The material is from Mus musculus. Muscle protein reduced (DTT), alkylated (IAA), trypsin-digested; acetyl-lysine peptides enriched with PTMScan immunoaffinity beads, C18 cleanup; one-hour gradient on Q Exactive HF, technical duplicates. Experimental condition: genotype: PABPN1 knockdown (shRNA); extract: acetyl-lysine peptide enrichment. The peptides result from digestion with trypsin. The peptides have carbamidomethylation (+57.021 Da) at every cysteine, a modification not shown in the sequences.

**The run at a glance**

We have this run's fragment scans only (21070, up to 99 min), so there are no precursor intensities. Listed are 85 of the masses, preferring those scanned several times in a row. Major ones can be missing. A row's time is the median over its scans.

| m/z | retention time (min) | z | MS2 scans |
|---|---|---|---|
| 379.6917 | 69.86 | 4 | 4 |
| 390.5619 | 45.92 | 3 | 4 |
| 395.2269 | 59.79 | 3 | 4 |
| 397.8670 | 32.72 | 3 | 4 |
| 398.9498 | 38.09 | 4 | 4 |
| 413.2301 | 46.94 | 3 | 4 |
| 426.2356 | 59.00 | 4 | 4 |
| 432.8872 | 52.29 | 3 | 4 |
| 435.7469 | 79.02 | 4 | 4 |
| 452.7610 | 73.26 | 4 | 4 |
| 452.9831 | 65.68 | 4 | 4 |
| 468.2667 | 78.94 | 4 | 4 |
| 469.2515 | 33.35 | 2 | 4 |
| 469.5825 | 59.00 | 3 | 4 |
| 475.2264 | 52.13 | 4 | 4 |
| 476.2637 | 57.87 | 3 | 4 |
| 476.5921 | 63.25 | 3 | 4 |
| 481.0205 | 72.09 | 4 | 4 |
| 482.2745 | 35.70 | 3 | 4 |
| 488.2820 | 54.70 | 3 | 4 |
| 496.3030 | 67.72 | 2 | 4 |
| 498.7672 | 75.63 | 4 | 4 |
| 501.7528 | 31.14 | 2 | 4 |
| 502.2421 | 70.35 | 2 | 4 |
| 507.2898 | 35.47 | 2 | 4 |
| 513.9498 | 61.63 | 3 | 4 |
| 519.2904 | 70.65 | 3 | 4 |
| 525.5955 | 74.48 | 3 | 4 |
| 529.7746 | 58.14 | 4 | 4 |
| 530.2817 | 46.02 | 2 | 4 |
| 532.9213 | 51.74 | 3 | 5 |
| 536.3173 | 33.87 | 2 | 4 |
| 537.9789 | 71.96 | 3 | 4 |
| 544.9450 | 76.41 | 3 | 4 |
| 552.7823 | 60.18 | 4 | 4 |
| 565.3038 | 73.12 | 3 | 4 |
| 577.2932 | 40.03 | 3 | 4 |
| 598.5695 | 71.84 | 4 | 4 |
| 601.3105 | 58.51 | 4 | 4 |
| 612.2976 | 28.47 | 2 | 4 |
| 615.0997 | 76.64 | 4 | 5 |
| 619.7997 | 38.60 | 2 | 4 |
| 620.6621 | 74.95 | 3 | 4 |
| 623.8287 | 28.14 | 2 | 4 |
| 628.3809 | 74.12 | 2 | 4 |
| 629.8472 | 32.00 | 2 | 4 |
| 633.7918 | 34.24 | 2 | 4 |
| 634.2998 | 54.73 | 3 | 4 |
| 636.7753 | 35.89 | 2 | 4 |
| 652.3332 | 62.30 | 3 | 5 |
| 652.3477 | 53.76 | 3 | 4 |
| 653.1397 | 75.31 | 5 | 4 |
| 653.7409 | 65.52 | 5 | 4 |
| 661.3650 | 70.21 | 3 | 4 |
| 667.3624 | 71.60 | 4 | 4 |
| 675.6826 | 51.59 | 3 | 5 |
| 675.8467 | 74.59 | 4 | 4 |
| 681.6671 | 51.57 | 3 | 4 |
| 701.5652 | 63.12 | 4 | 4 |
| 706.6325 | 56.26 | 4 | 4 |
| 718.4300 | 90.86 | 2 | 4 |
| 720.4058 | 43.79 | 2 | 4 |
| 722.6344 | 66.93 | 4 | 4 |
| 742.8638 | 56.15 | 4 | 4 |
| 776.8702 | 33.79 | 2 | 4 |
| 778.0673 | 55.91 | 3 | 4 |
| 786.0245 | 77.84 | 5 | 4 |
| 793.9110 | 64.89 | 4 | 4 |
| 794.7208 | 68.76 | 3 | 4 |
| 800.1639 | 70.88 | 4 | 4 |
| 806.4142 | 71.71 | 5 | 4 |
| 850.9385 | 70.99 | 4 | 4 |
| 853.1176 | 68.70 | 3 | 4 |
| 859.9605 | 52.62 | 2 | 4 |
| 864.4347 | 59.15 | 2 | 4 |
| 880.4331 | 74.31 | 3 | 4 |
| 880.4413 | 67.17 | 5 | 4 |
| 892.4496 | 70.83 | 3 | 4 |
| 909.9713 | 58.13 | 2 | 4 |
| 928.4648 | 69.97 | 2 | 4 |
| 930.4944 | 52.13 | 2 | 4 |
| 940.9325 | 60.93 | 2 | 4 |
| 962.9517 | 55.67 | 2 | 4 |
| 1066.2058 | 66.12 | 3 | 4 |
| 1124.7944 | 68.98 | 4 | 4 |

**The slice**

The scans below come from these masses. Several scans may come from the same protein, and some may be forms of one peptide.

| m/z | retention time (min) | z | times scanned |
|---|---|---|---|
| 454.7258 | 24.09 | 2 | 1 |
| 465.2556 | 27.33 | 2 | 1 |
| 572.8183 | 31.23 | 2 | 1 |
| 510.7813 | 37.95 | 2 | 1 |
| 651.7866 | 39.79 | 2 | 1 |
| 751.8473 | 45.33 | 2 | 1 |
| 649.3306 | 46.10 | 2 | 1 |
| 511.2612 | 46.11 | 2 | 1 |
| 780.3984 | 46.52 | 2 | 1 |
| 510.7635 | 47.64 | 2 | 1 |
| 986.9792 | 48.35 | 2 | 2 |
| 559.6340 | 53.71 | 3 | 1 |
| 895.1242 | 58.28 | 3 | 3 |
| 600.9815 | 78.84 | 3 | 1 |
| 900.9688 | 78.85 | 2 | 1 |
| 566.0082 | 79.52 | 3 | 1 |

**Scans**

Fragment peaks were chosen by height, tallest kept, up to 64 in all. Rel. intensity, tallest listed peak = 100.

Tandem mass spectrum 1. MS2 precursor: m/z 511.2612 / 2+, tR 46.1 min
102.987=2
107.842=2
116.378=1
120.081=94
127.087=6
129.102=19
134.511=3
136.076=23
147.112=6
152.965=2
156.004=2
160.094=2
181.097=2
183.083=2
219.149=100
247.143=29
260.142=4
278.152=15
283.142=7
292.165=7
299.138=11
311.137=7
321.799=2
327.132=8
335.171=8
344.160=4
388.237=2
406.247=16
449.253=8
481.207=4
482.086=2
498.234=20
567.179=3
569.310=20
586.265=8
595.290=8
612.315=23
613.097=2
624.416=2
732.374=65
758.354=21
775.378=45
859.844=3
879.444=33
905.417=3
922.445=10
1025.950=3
Possible sequences:
* VFYYK[Carbamyl]MK | fairly confident
Peaks accounted for: 120.081 [imm(F)] | 129.102 [y1-H2O] | 136.076 [imm(Y)] | 147.112 [y1] | 219.149 [a2] | 247.143 [b2] | 260.142 [y2-H2O] | 278.152 [y2] | 283.142 [internal FY-CO] | 299.138 [internal YY-CO] | 311.137 [internal FY] | 327.132 [internal YY] | 335.171 [internal YK[Carbamyl]] | 449.253 [y3] | 498.234 [internal YYK[Carbamyl]] | 595.290 [y4-NH3] | 612.315 [y4] | 758.354 [y5-NH3] | 775.378 [y5] | 905.417 [y6-NH3] | 922.445 [y6]

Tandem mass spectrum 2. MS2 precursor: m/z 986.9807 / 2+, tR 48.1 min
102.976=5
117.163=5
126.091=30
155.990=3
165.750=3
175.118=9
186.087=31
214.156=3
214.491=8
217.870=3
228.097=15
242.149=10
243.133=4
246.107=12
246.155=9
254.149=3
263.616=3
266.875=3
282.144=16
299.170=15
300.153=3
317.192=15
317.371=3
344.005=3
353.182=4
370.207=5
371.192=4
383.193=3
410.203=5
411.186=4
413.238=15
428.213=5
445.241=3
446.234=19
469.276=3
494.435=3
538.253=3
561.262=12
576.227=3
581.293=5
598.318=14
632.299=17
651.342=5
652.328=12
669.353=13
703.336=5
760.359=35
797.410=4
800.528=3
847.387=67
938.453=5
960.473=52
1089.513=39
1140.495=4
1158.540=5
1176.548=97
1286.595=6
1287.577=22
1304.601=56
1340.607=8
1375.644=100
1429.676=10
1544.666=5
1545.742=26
Possible sequences:
* ANLEK[Acetyl]AQSELSGAADEAAR | confident
Peaks accounted for: 126.091 [imm(K(ac)-NH3)] | 175.118 [y1] | 186.087 [b2] | 214.156 [internal K[Acetyl]A-CO] | 242.149 [internal K[Acetyl]A] | 243.133 [internal LE] | 246.155 [y2] | 282.144 [b3-NH3] | 299.170 [b3] | 300.153 [internal EK[Acetyl]] | 317.192 [y3] | 353.182 [internal EK[Acetyl]A-H2O] | 370.207 [internal K[Acetyl]AQ] | 371.192 [internal EK[Acetyl]A] | 410.203 [b4-H2O] | 411.186 [b4-NH3] | 413.238 [internal LEK[Acetyl]] | 428.213 [b4] | 446.234 [y4] | 561.262 [y5] | 581.293 [b5-NH3] | 598.318 [b5] | 632.299 [y6] | 651.342 [b6-H2O] | 652.328 [b6-NH3] | 669.353 [b6] | 703.336 [y7] | 760.359 [y8] | 797.410 [b7] | 847.387 [y9] | 960.473 [y10] | 1089.513 [y11] | 1158.540 [y12-H2O] | 1176.548 [y12] | 1286.595 [y13-H2O] | 1287.577 [y13-NH3] | 1304.601 [y13] | 1375.644 [y14] | 1545.742 [y15]

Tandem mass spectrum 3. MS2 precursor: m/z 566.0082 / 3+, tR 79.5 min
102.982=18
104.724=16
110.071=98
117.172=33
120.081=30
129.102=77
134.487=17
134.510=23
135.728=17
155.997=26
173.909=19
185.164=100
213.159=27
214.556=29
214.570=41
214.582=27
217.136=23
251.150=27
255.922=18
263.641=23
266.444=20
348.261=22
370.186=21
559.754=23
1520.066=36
Possible sequences: unknown

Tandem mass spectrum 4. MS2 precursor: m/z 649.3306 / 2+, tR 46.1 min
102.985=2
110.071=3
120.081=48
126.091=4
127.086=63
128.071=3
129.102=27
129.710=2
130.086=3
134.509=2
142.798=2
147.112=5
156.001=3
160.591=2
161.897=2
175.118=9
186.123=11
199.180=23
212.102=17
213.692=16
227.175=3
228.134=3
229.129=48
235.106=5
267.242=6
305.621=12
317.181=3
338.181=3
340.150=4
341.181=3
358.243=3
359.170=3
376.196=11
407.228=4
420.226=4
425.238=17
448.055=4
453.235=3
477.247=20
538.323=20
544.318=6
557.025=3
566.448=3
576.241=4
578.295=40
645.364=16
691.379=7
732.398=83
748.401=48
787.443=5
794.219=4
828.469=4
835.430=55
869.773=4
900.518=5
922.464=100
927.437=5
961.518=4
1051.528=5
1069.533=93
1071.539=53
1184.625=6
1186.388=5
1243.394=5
Possible sequences:
* GK[Acetyl]FSSGITGCIK selected as M+1 | confident
Peaks accounted for: 120.081 [imm(F)] | 126.091 [imm(K(ac)-NH3)] | 129.102 [y1-H2O] | 130.086 [y1-NH3] | 147.112 [y1] | 228.134 [b2] | 235.106 [internal FS] | 420.226 [y3] | 477.247 [y4] | 578.295 [y5] | 691.379 [y6] | 748.401 [y7] | 835.430 [y8] | 922.464 [y9] | 1051.528 [y10-H2O] | 1069.533 [y10]

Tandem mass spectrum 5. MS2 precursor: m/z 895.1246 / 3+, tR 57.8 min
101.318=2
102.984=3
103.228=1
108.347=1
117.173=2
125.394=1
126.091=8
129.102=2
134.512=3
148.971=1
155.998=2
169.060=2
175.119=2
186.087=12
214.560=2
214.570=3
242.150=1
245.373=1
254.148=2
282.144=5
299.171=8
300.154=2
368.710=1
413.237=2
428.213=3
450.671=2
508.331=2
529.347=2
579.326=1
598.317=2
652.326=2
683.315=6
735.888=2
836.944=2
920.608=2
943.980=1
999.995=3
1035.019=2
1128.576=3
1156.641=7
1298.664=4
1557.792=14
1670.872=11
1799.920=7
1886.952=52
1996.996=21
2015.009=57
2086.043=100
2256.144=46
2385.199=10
Relative to scan 2, this peptide measures about 710.41 Da heavier. Recurring here: that scan's b2, b3, b4, b5 and y1. Shifted by that mass: that scan's y4 to 1156.641 (y10 here), y9 to 1557.792 (y15 here), y10 to 1670.872 (y16 here), y11 to 1799.920 (y17 here), y12 to 1886.952 (y18 here).
Possible sequences:
* ANLEK[Acetyl]AQSELSGAADEAARAEIQIR | confident
Peaks accounted for: 126.091 [imm(K(ac)-NH3)] | 169.060 [b2-NH3] | 175.119 [y1] | 186.087 [b2] | 242.150 [internal K[Acetyl]A] | 282.144 [b3-NH3] | 299.171 [b3] | 300.154 [internal EK[Acetyl]] | 413.237 [internal LEK[Acetyl]] | 428.213 [b4] | 529.347 [y4] | 598.317 [b5] | 652.326 [b6-NH3] | 735.888 [y14^2] | 943.980 [y18^2] | 1035.019 [y20-NH3^2] | 1128.576 [y21^2] | 1156.641 [y10] | 1557.792 [y15] | 1670.872 [y16] | 1799.920 [y17] | 1886.952 [y18] | 1996.996 [y19-H2O] | 2015.009 [y19] | 2086.043 [y20] | 2256.144 [y21] | 2385.199 [y22]

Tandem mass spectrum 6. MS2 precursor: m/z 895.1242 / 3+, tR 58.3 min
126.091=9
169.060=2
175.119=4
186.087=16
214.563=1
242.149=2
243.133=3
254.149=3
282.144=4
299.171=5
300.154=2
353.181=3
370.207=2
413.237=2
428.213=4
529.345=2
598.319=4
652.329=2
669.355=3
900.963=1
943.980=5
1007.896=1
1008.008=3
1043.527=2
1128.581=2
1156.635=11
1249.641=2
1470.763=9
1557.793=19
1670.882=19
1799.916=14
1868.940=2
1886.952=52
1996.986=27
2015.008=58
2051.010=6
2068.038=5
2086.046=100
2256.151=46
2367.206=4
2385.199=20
The same precursor as scan 5 and at about the same time. The peaks in common include scan 5's y17, y18, y18^2, y19, y20, y21, y21^2 and y22.
Possible sequences:
* ANLEK[Acetyl]AQSELSGAADEAARAEIQIR | confident
Peaks accounted for: 126.091 [imm(K(ac)-NH3)] | 169.060 [b2-NH3] | 175.119 [y1] | 186.087 [b2] | 242.149 [internal K[Acetyl]A] | 243.133 [internal LE] | 282.144 [b3-NH3] | 299.171 [b3] | 300.154 [internal EK[Acetyl]] | 370.207 [internal K[Acetyl]AQ] | 413.237 [internal LEK[Acetyl]] | 428.213 [b4] | 529.345 [y4] | 598.319 [b5] | 652.329 [b6-NH3] | 669.355 [b6] | 943.980 [y18^2] | 1008.008 [y19^2] | 1043.527 [y20^2] | 1128.581 [y21^2] | 1156.635 [y10] | 1249.641 [y23^2] | 1470.763 [y14] | 1557.793 [y15] | 1670.882 [y16] | 1799.916 [y17] | 1868.940 [y18-H2O] | 1886.952 [y18] | 1996.986 [y19-H2O] | 2015.008 [y19] | 2068.038 [y20-H2O] | 2086.046 [y20] | 2256.151 [y21] | 2385.199 [y22]

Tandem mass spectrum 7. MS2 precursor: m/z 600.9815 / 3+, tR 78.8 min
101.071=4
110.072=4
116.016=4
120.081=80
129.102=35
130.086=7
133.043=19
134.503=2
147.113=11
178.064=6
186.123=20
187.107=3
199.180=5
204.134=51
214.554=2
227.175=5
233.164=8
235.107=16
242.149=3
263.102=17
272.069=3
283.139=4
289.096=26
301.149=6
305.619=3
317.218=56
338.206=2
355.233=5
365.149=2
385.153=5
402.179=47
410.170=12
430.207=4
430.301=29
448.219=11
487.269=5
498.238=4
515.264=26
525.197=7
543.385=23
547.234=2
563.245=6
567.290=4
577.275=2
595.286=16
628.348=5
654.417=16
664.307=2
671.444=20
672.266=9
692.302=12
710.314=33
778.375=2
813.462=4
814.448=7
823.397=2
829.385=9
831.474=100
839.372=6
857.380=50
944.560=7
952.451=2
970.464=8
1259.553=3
Possible sequences:
* GKDFFDFICQLILGK | confident
Peaks accounted for: 101.071 [imm(Q)] | 120.081 [imm(F)] | 129.102 [y1-H2O] | 130.086 [y1-NH3] | 133.043 [imm(C(cam))] | 147.113 [y1] | 186.123 [b2] | 187.107 [y2-NH3] | 199.180 [internal LI-CO] | 204.134 [y2] | 227.175 [internal LI] | 235.107 [internal DF-CO] | 242.149 [internal QL] | 263.102 [internal DF] | 283.139 [b3-H2O] | 289.096 [internal CQ] | 301.149 [b3] | 317.218 [y3] | 355.233 [internal QLI] | 402.179 [internal ICQ] | 410.170 [internal DFF] | 430.207 [b4-H2O] | 430.301 [y4] | 448.219 [b4] | 515.264 [internal ICQL] | 525.197 [internal DFFD] | 543.385 [y5] | 567.290 [a5] | 577.275 [b5-H2O] | 595.286 [b5] | 654.417 [y6-NH3] | 671.444 [y6] | 692.302 [b6-H2O] | 710.314 [b6] | 814.448 [y7-NH3] | 829.385 [a7] | 831.474 [y7] | 839.372 [b7-H2O] | 857.380 [b7] | 944.560 [y8] | 952.451 [b8-H2O] | 970.464 [b8]

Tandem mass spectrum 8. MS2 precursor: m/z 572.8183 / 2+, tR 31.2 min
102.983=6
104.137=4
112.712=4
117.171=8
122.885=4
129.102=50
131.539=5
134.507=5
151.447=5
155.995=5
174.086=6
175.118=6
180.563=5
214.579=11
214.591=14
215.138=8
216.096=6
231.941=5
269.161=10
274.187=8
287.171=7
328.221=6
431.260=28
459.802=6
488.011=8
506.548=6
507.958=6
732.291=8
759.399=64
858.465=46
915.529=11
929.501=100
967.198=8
Possible sequences:
* SKAVGEK[Acetyl]EVR | fairly confident
Peaks accounted for: 175.118 [y1] | 269.161 [b3-H2O] | 274.187 [y2] | 287.171 [b3] | 759.399 [y6] | 858.465 [y7] | 929.501 [y8]

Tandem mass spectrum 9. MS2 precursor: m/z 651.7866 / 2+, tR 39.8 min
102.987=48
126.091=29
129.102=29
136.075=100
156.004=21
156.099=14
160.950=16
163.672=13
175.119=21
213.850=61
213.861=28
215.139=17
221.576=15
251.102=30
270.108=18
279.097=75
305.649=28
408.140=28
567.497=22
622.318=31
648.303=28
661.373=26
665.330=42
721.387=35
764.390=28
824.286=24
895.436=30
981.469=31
Possible sequences:
* YDEMVESMK[Carbamyl]K | doubtful
Peaks accounted for: 129.102 [y1-H2O] | 136.075 [imm(Y)] | 251.102 [a2] | 279.097 [b2] | 408.140 [b3] | 648.303 [y5-NH3] | 665.330 [y5] | 764.390 [y6] | 895.436 [y7]

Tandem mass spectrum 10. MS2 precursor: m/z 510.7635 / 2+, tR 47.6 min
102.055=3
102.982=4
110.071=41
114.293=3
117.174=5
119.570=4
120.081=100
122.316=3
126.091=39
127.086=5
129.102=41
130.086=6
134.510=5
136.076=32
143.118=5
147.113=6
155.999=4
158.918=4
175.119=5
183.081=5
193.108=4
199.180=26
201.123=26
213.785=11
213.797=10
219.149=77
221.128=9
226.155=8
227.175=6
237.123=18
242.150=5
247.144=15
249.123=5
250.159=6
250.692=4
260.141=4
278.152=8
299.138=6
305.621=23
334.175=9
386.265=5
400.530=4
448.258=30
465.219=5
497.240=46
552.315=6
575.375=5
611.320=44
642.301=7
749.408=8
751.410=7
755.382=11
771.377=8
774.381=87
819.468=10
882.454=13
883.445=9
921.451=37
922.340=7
Against scan 1, this peptide measures about 1.00 Da lighter. Shared peaks include scan 1's b2, y1 and y2. Shifted by that mass: scan 1's y3 to 448.258, y4 to 611.320, y5 to 774.381, y6 to 921.451.
Possible sequences:
* VFYYK[Acetyl]MK | confident
Peaks accounted for: 120.081 [imm(F)] | 126.091 [imm(K(ac)-NH3)] | 129.102 [y1-H2O] | 130.086 [y1-NH3] | 136.076 [imm(Y)] | 143.118 [imm(K(ac))] | 147.113 [y1] | 219.149 [a2] | 247.144 [b2] | 260.141 [y2-H2O] | 278.152 [y2] | 334.175 [internal YK[Acetyl]] | 448.258 [y3] | 465.219 [internal YK[Acetyl]M] | 497.240 [internal YYK[Acetyl]] | 611.320 [y4] | 774.381 [y5] | 921.451 [y6]

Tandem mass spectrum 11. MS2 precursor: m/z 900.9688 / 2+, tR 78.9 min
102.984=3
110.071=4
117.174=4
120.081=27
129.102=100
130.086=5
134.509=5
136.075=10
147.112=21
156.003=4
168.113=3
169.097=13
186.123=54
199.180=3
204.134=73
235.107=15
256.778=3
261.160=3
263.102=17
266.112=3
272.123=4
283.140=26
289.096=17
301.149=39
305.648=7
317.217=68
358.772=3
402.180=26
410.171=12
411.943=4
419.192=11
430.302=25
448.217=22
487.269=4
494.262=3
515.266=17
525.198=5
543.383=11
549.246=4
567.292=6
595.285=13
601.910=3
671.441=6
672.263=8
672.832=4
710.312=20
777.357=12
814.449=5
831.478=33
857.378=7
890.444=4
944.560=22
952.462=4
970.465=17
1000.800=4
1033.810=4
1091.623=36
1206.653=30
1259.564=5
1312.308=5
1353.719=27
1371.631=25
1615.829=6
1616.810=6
The same neutral mass as scan 7, at another charge and at about the same time. The peaks in common include that scan's y1, y2, y3, y4, y5, y6, y7 and y8.
Possible sequences:
* GKDFFDFICQLILGK | confident
Peaks accounted for: 120.081 [imm(F)] | 129.102 [y1-H2O] | 130.086 [y1-NH3] | 147.112 [y1] | 168.113 [b2-H2O] | 169.097 [b2-NH3] | 186.123 [b2] | 204.134 [y2] | 235.107 [internal DF-CO] | 261.160 [internal FI] | 263.102 [internal DF] | 283.140 [b3-H2O] | 289.096 [internal CQ] | 301.149 [b3] | 317.217 [y3] | 402.180 [internal ICQ] | 410.171 [internal DFF] | 430.302 [y4] | 448.217 [b4] | 515.266 [internal ICQL] | 525.198 [internal DFFD] | 543.383 [y5] | 549.246 [internal FICQ] | 567.292 [a5] | 595.285 [b5] | 671.441 [y6] | 710.312 [b6] | 814.449 [y7-NH3] | 831.478 [y7] | 857.378 [b7] | 944.560 [y8] | 952.462 [b8-H2O] | 970.465 [b8] | 1091.623 [y9] | 1206.653 [y10] | 1353.719 [y11] | 1371.631 [b11] | 1615.829 [y13]

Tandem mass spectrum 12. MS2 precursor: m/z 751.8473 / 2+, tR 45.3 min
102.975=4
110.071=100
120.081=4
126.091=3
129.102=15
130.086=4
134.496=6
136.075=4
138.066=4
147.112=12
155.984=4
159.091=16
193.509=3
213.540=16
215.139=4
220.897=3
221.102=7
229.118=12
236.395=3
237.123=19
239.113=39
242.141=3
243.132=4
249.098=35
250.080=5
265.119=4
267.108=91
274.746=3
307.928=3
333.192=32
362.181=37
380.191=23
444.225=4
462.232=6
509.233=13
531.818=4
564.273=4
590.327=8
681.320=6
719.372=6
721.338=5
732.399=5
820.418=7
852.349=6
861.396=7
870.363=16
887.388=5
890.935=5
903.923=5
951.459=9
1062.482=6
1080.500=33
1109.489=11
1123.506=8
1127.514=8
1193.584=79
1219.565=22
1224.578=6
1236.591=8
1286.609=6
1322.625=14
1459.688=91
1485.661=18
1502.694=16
Possible sequences:
* HEIEMTEK[Acetyl]EWK selected as M+1 | fairly confident
Peaks accounted for: 110.071 [imm(H)] | 126.091 [imm(K(ac)-NH3)] | 129.102 [y1-H2O] | 130.086 [y1-NH3] | 147.112 [y1] | 159.091 [imm(W)] | 215.139 [internal EI-CO] | 239.113 [a2] | 243.132 [internal EI] | 249.098 [b2-H2O] | 267.108 [b2] | 333.192 [y2] | 362.181 [b3-H2O] | 380.191 [b3] | 444.225 [y3-H2O] | 462.232 [y3] | 509.233 [b4] | 852.349 [b7-H2O] | 870.363 [b7]

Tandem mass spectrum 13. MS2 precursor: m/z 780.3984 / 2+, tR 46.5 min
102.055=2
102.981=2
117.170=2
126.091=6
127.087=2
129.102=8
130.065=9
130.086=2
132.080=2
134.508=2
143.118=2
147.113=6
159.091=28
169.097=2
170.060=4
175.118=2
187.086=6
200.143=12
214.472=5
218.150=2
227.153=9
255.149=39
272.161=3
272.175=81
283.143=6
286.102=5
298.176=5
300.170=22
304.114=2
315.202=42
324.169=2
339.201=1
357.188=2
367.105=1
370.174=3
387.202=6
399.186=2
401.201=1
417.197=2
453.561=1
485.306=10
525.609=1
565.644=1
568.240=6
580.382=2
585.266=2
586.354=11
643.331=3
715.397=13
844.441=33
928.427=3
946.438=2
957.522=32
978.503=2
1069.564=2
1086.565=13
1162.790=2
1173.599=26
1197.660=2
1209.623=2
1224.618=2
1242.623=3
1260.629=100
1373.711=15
Possible sequences:
* WLSSEIEETK[Acetyl]PAK | confident
Peaks accounted for: 102.055 [imm(E)] | 126.091 [imm(K(ac)-NH3)] | 129.102 [y1-H2O] | 130.086 [y1-NH3] | 143.118 [imm(K(ac))] | 147.113 [y1] | 159.091 [imm(W)] | 169.097 [internal PA] | 218.150 [y2] | 272.161 [internal TK[Acetyl]] | 272.175 [a2] | 286.102 [internal SSE-H2O] | 298.176 [y3-NH3] | 300.170 [b2] | 304.114 [internal SSE] | 315.202 [y3] | 339.201 [internal K[Acetyl]PA] | 387.202 [b3] | 401.201 [internal ETK[Acetyl]] | 417.197 [internal LSSE] | 485.306 [y4] | 585.266 [b5-H2O] | 586.354 [y5] | 715.397 [y6] | 844.441 [y7] | 957.522 [y8] | 1086.565 [y9] | 1173.599 [y10] | 1242.623 [y11-H2O] | 1260.629 [y11] | 1373.711 [y12]

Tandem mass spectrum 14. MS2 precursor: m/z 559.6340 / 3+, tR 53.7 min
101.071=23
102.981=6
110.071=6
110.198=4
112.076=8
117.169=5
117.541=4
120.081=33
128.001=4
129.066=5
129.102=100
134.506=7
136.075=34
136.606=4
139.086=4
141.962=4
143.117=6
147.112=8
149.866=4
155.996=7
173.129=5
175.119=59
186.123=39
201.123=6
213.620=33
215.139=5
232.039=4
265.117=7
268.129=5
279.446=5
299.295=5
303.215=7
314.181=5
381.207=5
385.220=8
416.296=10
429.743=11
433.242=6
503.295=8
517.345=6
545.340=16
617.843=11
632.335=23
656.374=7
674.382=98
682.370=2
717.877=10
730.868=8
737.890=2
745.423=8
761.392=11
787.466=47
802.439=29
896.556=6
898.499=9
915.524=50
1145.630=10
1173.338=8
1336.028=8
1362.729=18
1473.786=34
Possible sequences: no confident match

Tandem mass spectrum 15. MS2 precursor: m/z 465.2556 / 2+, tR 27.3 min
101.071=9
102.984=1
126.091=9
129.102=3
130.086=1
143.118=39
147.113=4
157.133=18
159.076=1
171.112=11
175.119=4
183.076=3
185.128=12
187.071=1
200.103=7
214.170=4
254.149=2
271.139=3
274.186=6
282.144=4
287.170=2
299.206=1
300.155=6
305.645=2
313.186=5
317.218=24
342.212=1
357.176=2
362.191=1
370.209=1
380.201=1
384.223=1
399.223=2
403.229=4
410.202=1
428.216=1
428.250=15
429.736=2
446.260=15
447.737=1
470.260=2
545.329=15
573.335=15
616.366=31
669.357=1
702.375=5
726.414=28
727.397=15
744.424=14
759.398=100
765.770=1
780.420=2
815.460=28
Relative to scan 8, the neutral mass is about 215.13 Da lighter. Shared peaks include scan 8's y1, y2 and y6.
Possible sequences:
* AVGEK[Acetyl]EVR | confident
Peaks accounted for: 126.091 [imm(K(ac)-NH3)] | 143.118 [a2] | 171.112 [b2] | 175.119 [y1] | 274.186 [y2] | 287.170 [y4^2] | 357.176 [b4] | 380.201 [y6^2] | 399.223 [internal K[Acetyl]EV] | 403.229 [y3] | 429.736 [y7^2] | 573.335 [y4] | 702.375 [y5] | 759.398 [y6]

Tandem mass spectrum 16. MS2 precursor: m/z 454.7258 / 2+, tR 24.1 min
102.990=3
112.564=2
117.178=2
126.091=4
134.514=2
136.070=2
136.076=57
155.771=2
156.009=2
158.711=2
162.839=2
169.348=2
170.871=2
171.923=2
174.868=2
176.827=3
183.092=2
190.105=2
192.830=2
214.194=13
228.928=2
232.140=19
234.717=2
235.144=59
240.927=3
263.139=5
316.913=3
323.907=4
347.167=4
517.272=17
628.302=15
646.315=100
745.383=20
Possible sequences:
* YVEK[Acetyl]DGR | confident
Peaks accounted for: 126.091 [imm(K(ac)-NH3)] | 136.076 [imm(Y)] | 232.140 [y2] | 235.144 [a2] | 263.139 [b2] | 347.167 [y3] | 517.272 [y4] | 628.302 [y5-H2O] | 646.315 [y5] | 745.383 [y6]

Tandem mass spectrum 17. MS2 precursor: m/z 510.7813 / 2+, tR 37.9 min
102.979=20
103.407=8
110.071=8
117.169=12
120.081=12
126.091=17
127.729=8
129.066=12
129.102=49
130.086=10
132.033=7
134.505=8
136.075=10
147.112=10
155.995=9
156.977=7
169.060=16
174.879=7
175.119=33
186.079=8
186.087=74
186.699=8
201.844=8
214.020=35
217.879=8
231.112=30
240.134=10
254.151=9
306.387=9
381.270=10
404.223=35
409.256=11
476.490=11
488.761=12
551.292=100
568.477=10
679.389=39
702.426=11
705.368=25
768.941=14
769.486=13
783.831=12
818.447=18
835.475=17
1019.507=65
Possible sequences: unassigned

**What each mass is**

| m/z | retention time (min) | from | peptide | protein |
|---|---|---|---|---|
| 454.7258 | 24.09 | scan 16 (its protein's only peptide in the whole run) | YVEK[Acetyl]DGR | Kcnj9 (rests on one peptide) |
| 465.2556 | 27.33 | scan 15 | AVGEK[Acetyl]EVR | Ndufa9 |
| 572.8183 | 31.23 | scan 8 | SKAVGEK[Acetyl]EVR | Ndufa9 |
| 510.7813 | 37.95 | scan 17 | no label | - |
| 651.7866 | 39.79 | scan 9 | YDEMVESMK[Carbamyl]K (only a guess) | Ywhae, if the peptide is right |
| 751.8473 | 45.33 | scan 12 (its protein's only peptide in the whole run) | HEIEMTEK[Acetyl]EWK selected as M+1 | Lama2 (rests on one peptide) |
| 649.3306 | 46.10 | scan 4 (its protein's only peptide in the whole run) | GK[Acetyl]FSSGITGCIK selected as M+1 | Hspg2 (rests on one peptide) |
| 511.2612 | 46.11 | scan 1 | VFYYK[Carbamyl]MK | Ywhae |
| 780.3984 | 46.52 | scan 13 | WLSSEIEETK[Acetyl]PAK | Ndufa9 |
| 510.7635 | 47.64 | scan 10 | VFYYK[Acetyl]MK | Ywhae |
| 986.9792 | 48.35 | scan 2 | ANLEK[Acetyl]AQSELSGAADEAAR | Atp5f1d |
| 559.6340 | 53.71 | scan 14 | no label | - |
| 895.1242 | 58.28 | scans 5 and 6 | ANLEK[Acetyl]AQSELSGAADEAARAEIQIR | Atp5f1d |
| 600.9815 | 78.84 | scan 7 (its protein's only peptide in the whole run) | GKDFFDFICQLILGK | Tigar (rests on one peptide) |
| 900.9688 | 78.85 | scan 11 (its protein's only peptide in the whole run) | GKDFFDFICQLILGK | Tigar (rests on one peptide) |
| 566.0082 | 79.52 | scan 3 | no label | - |

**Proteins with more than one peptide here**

- Scans 2, 5 and 6: 2 peptides of ATP synthase F(1) complex subunit delta, mitochondrial (Atp5f1d, Q9D3D9). These scans cover residues 132-156 of its 168 residues.
- Scans 8, 13 and 15: 3 peptides of NADH dehydrogenase [ubiquinone] 1 alpha subcomplex subunit 9, mitochondrial (Ndufa9, Q9DC69). These scans cover residues 183-192 and 361-373 of its 377 residues.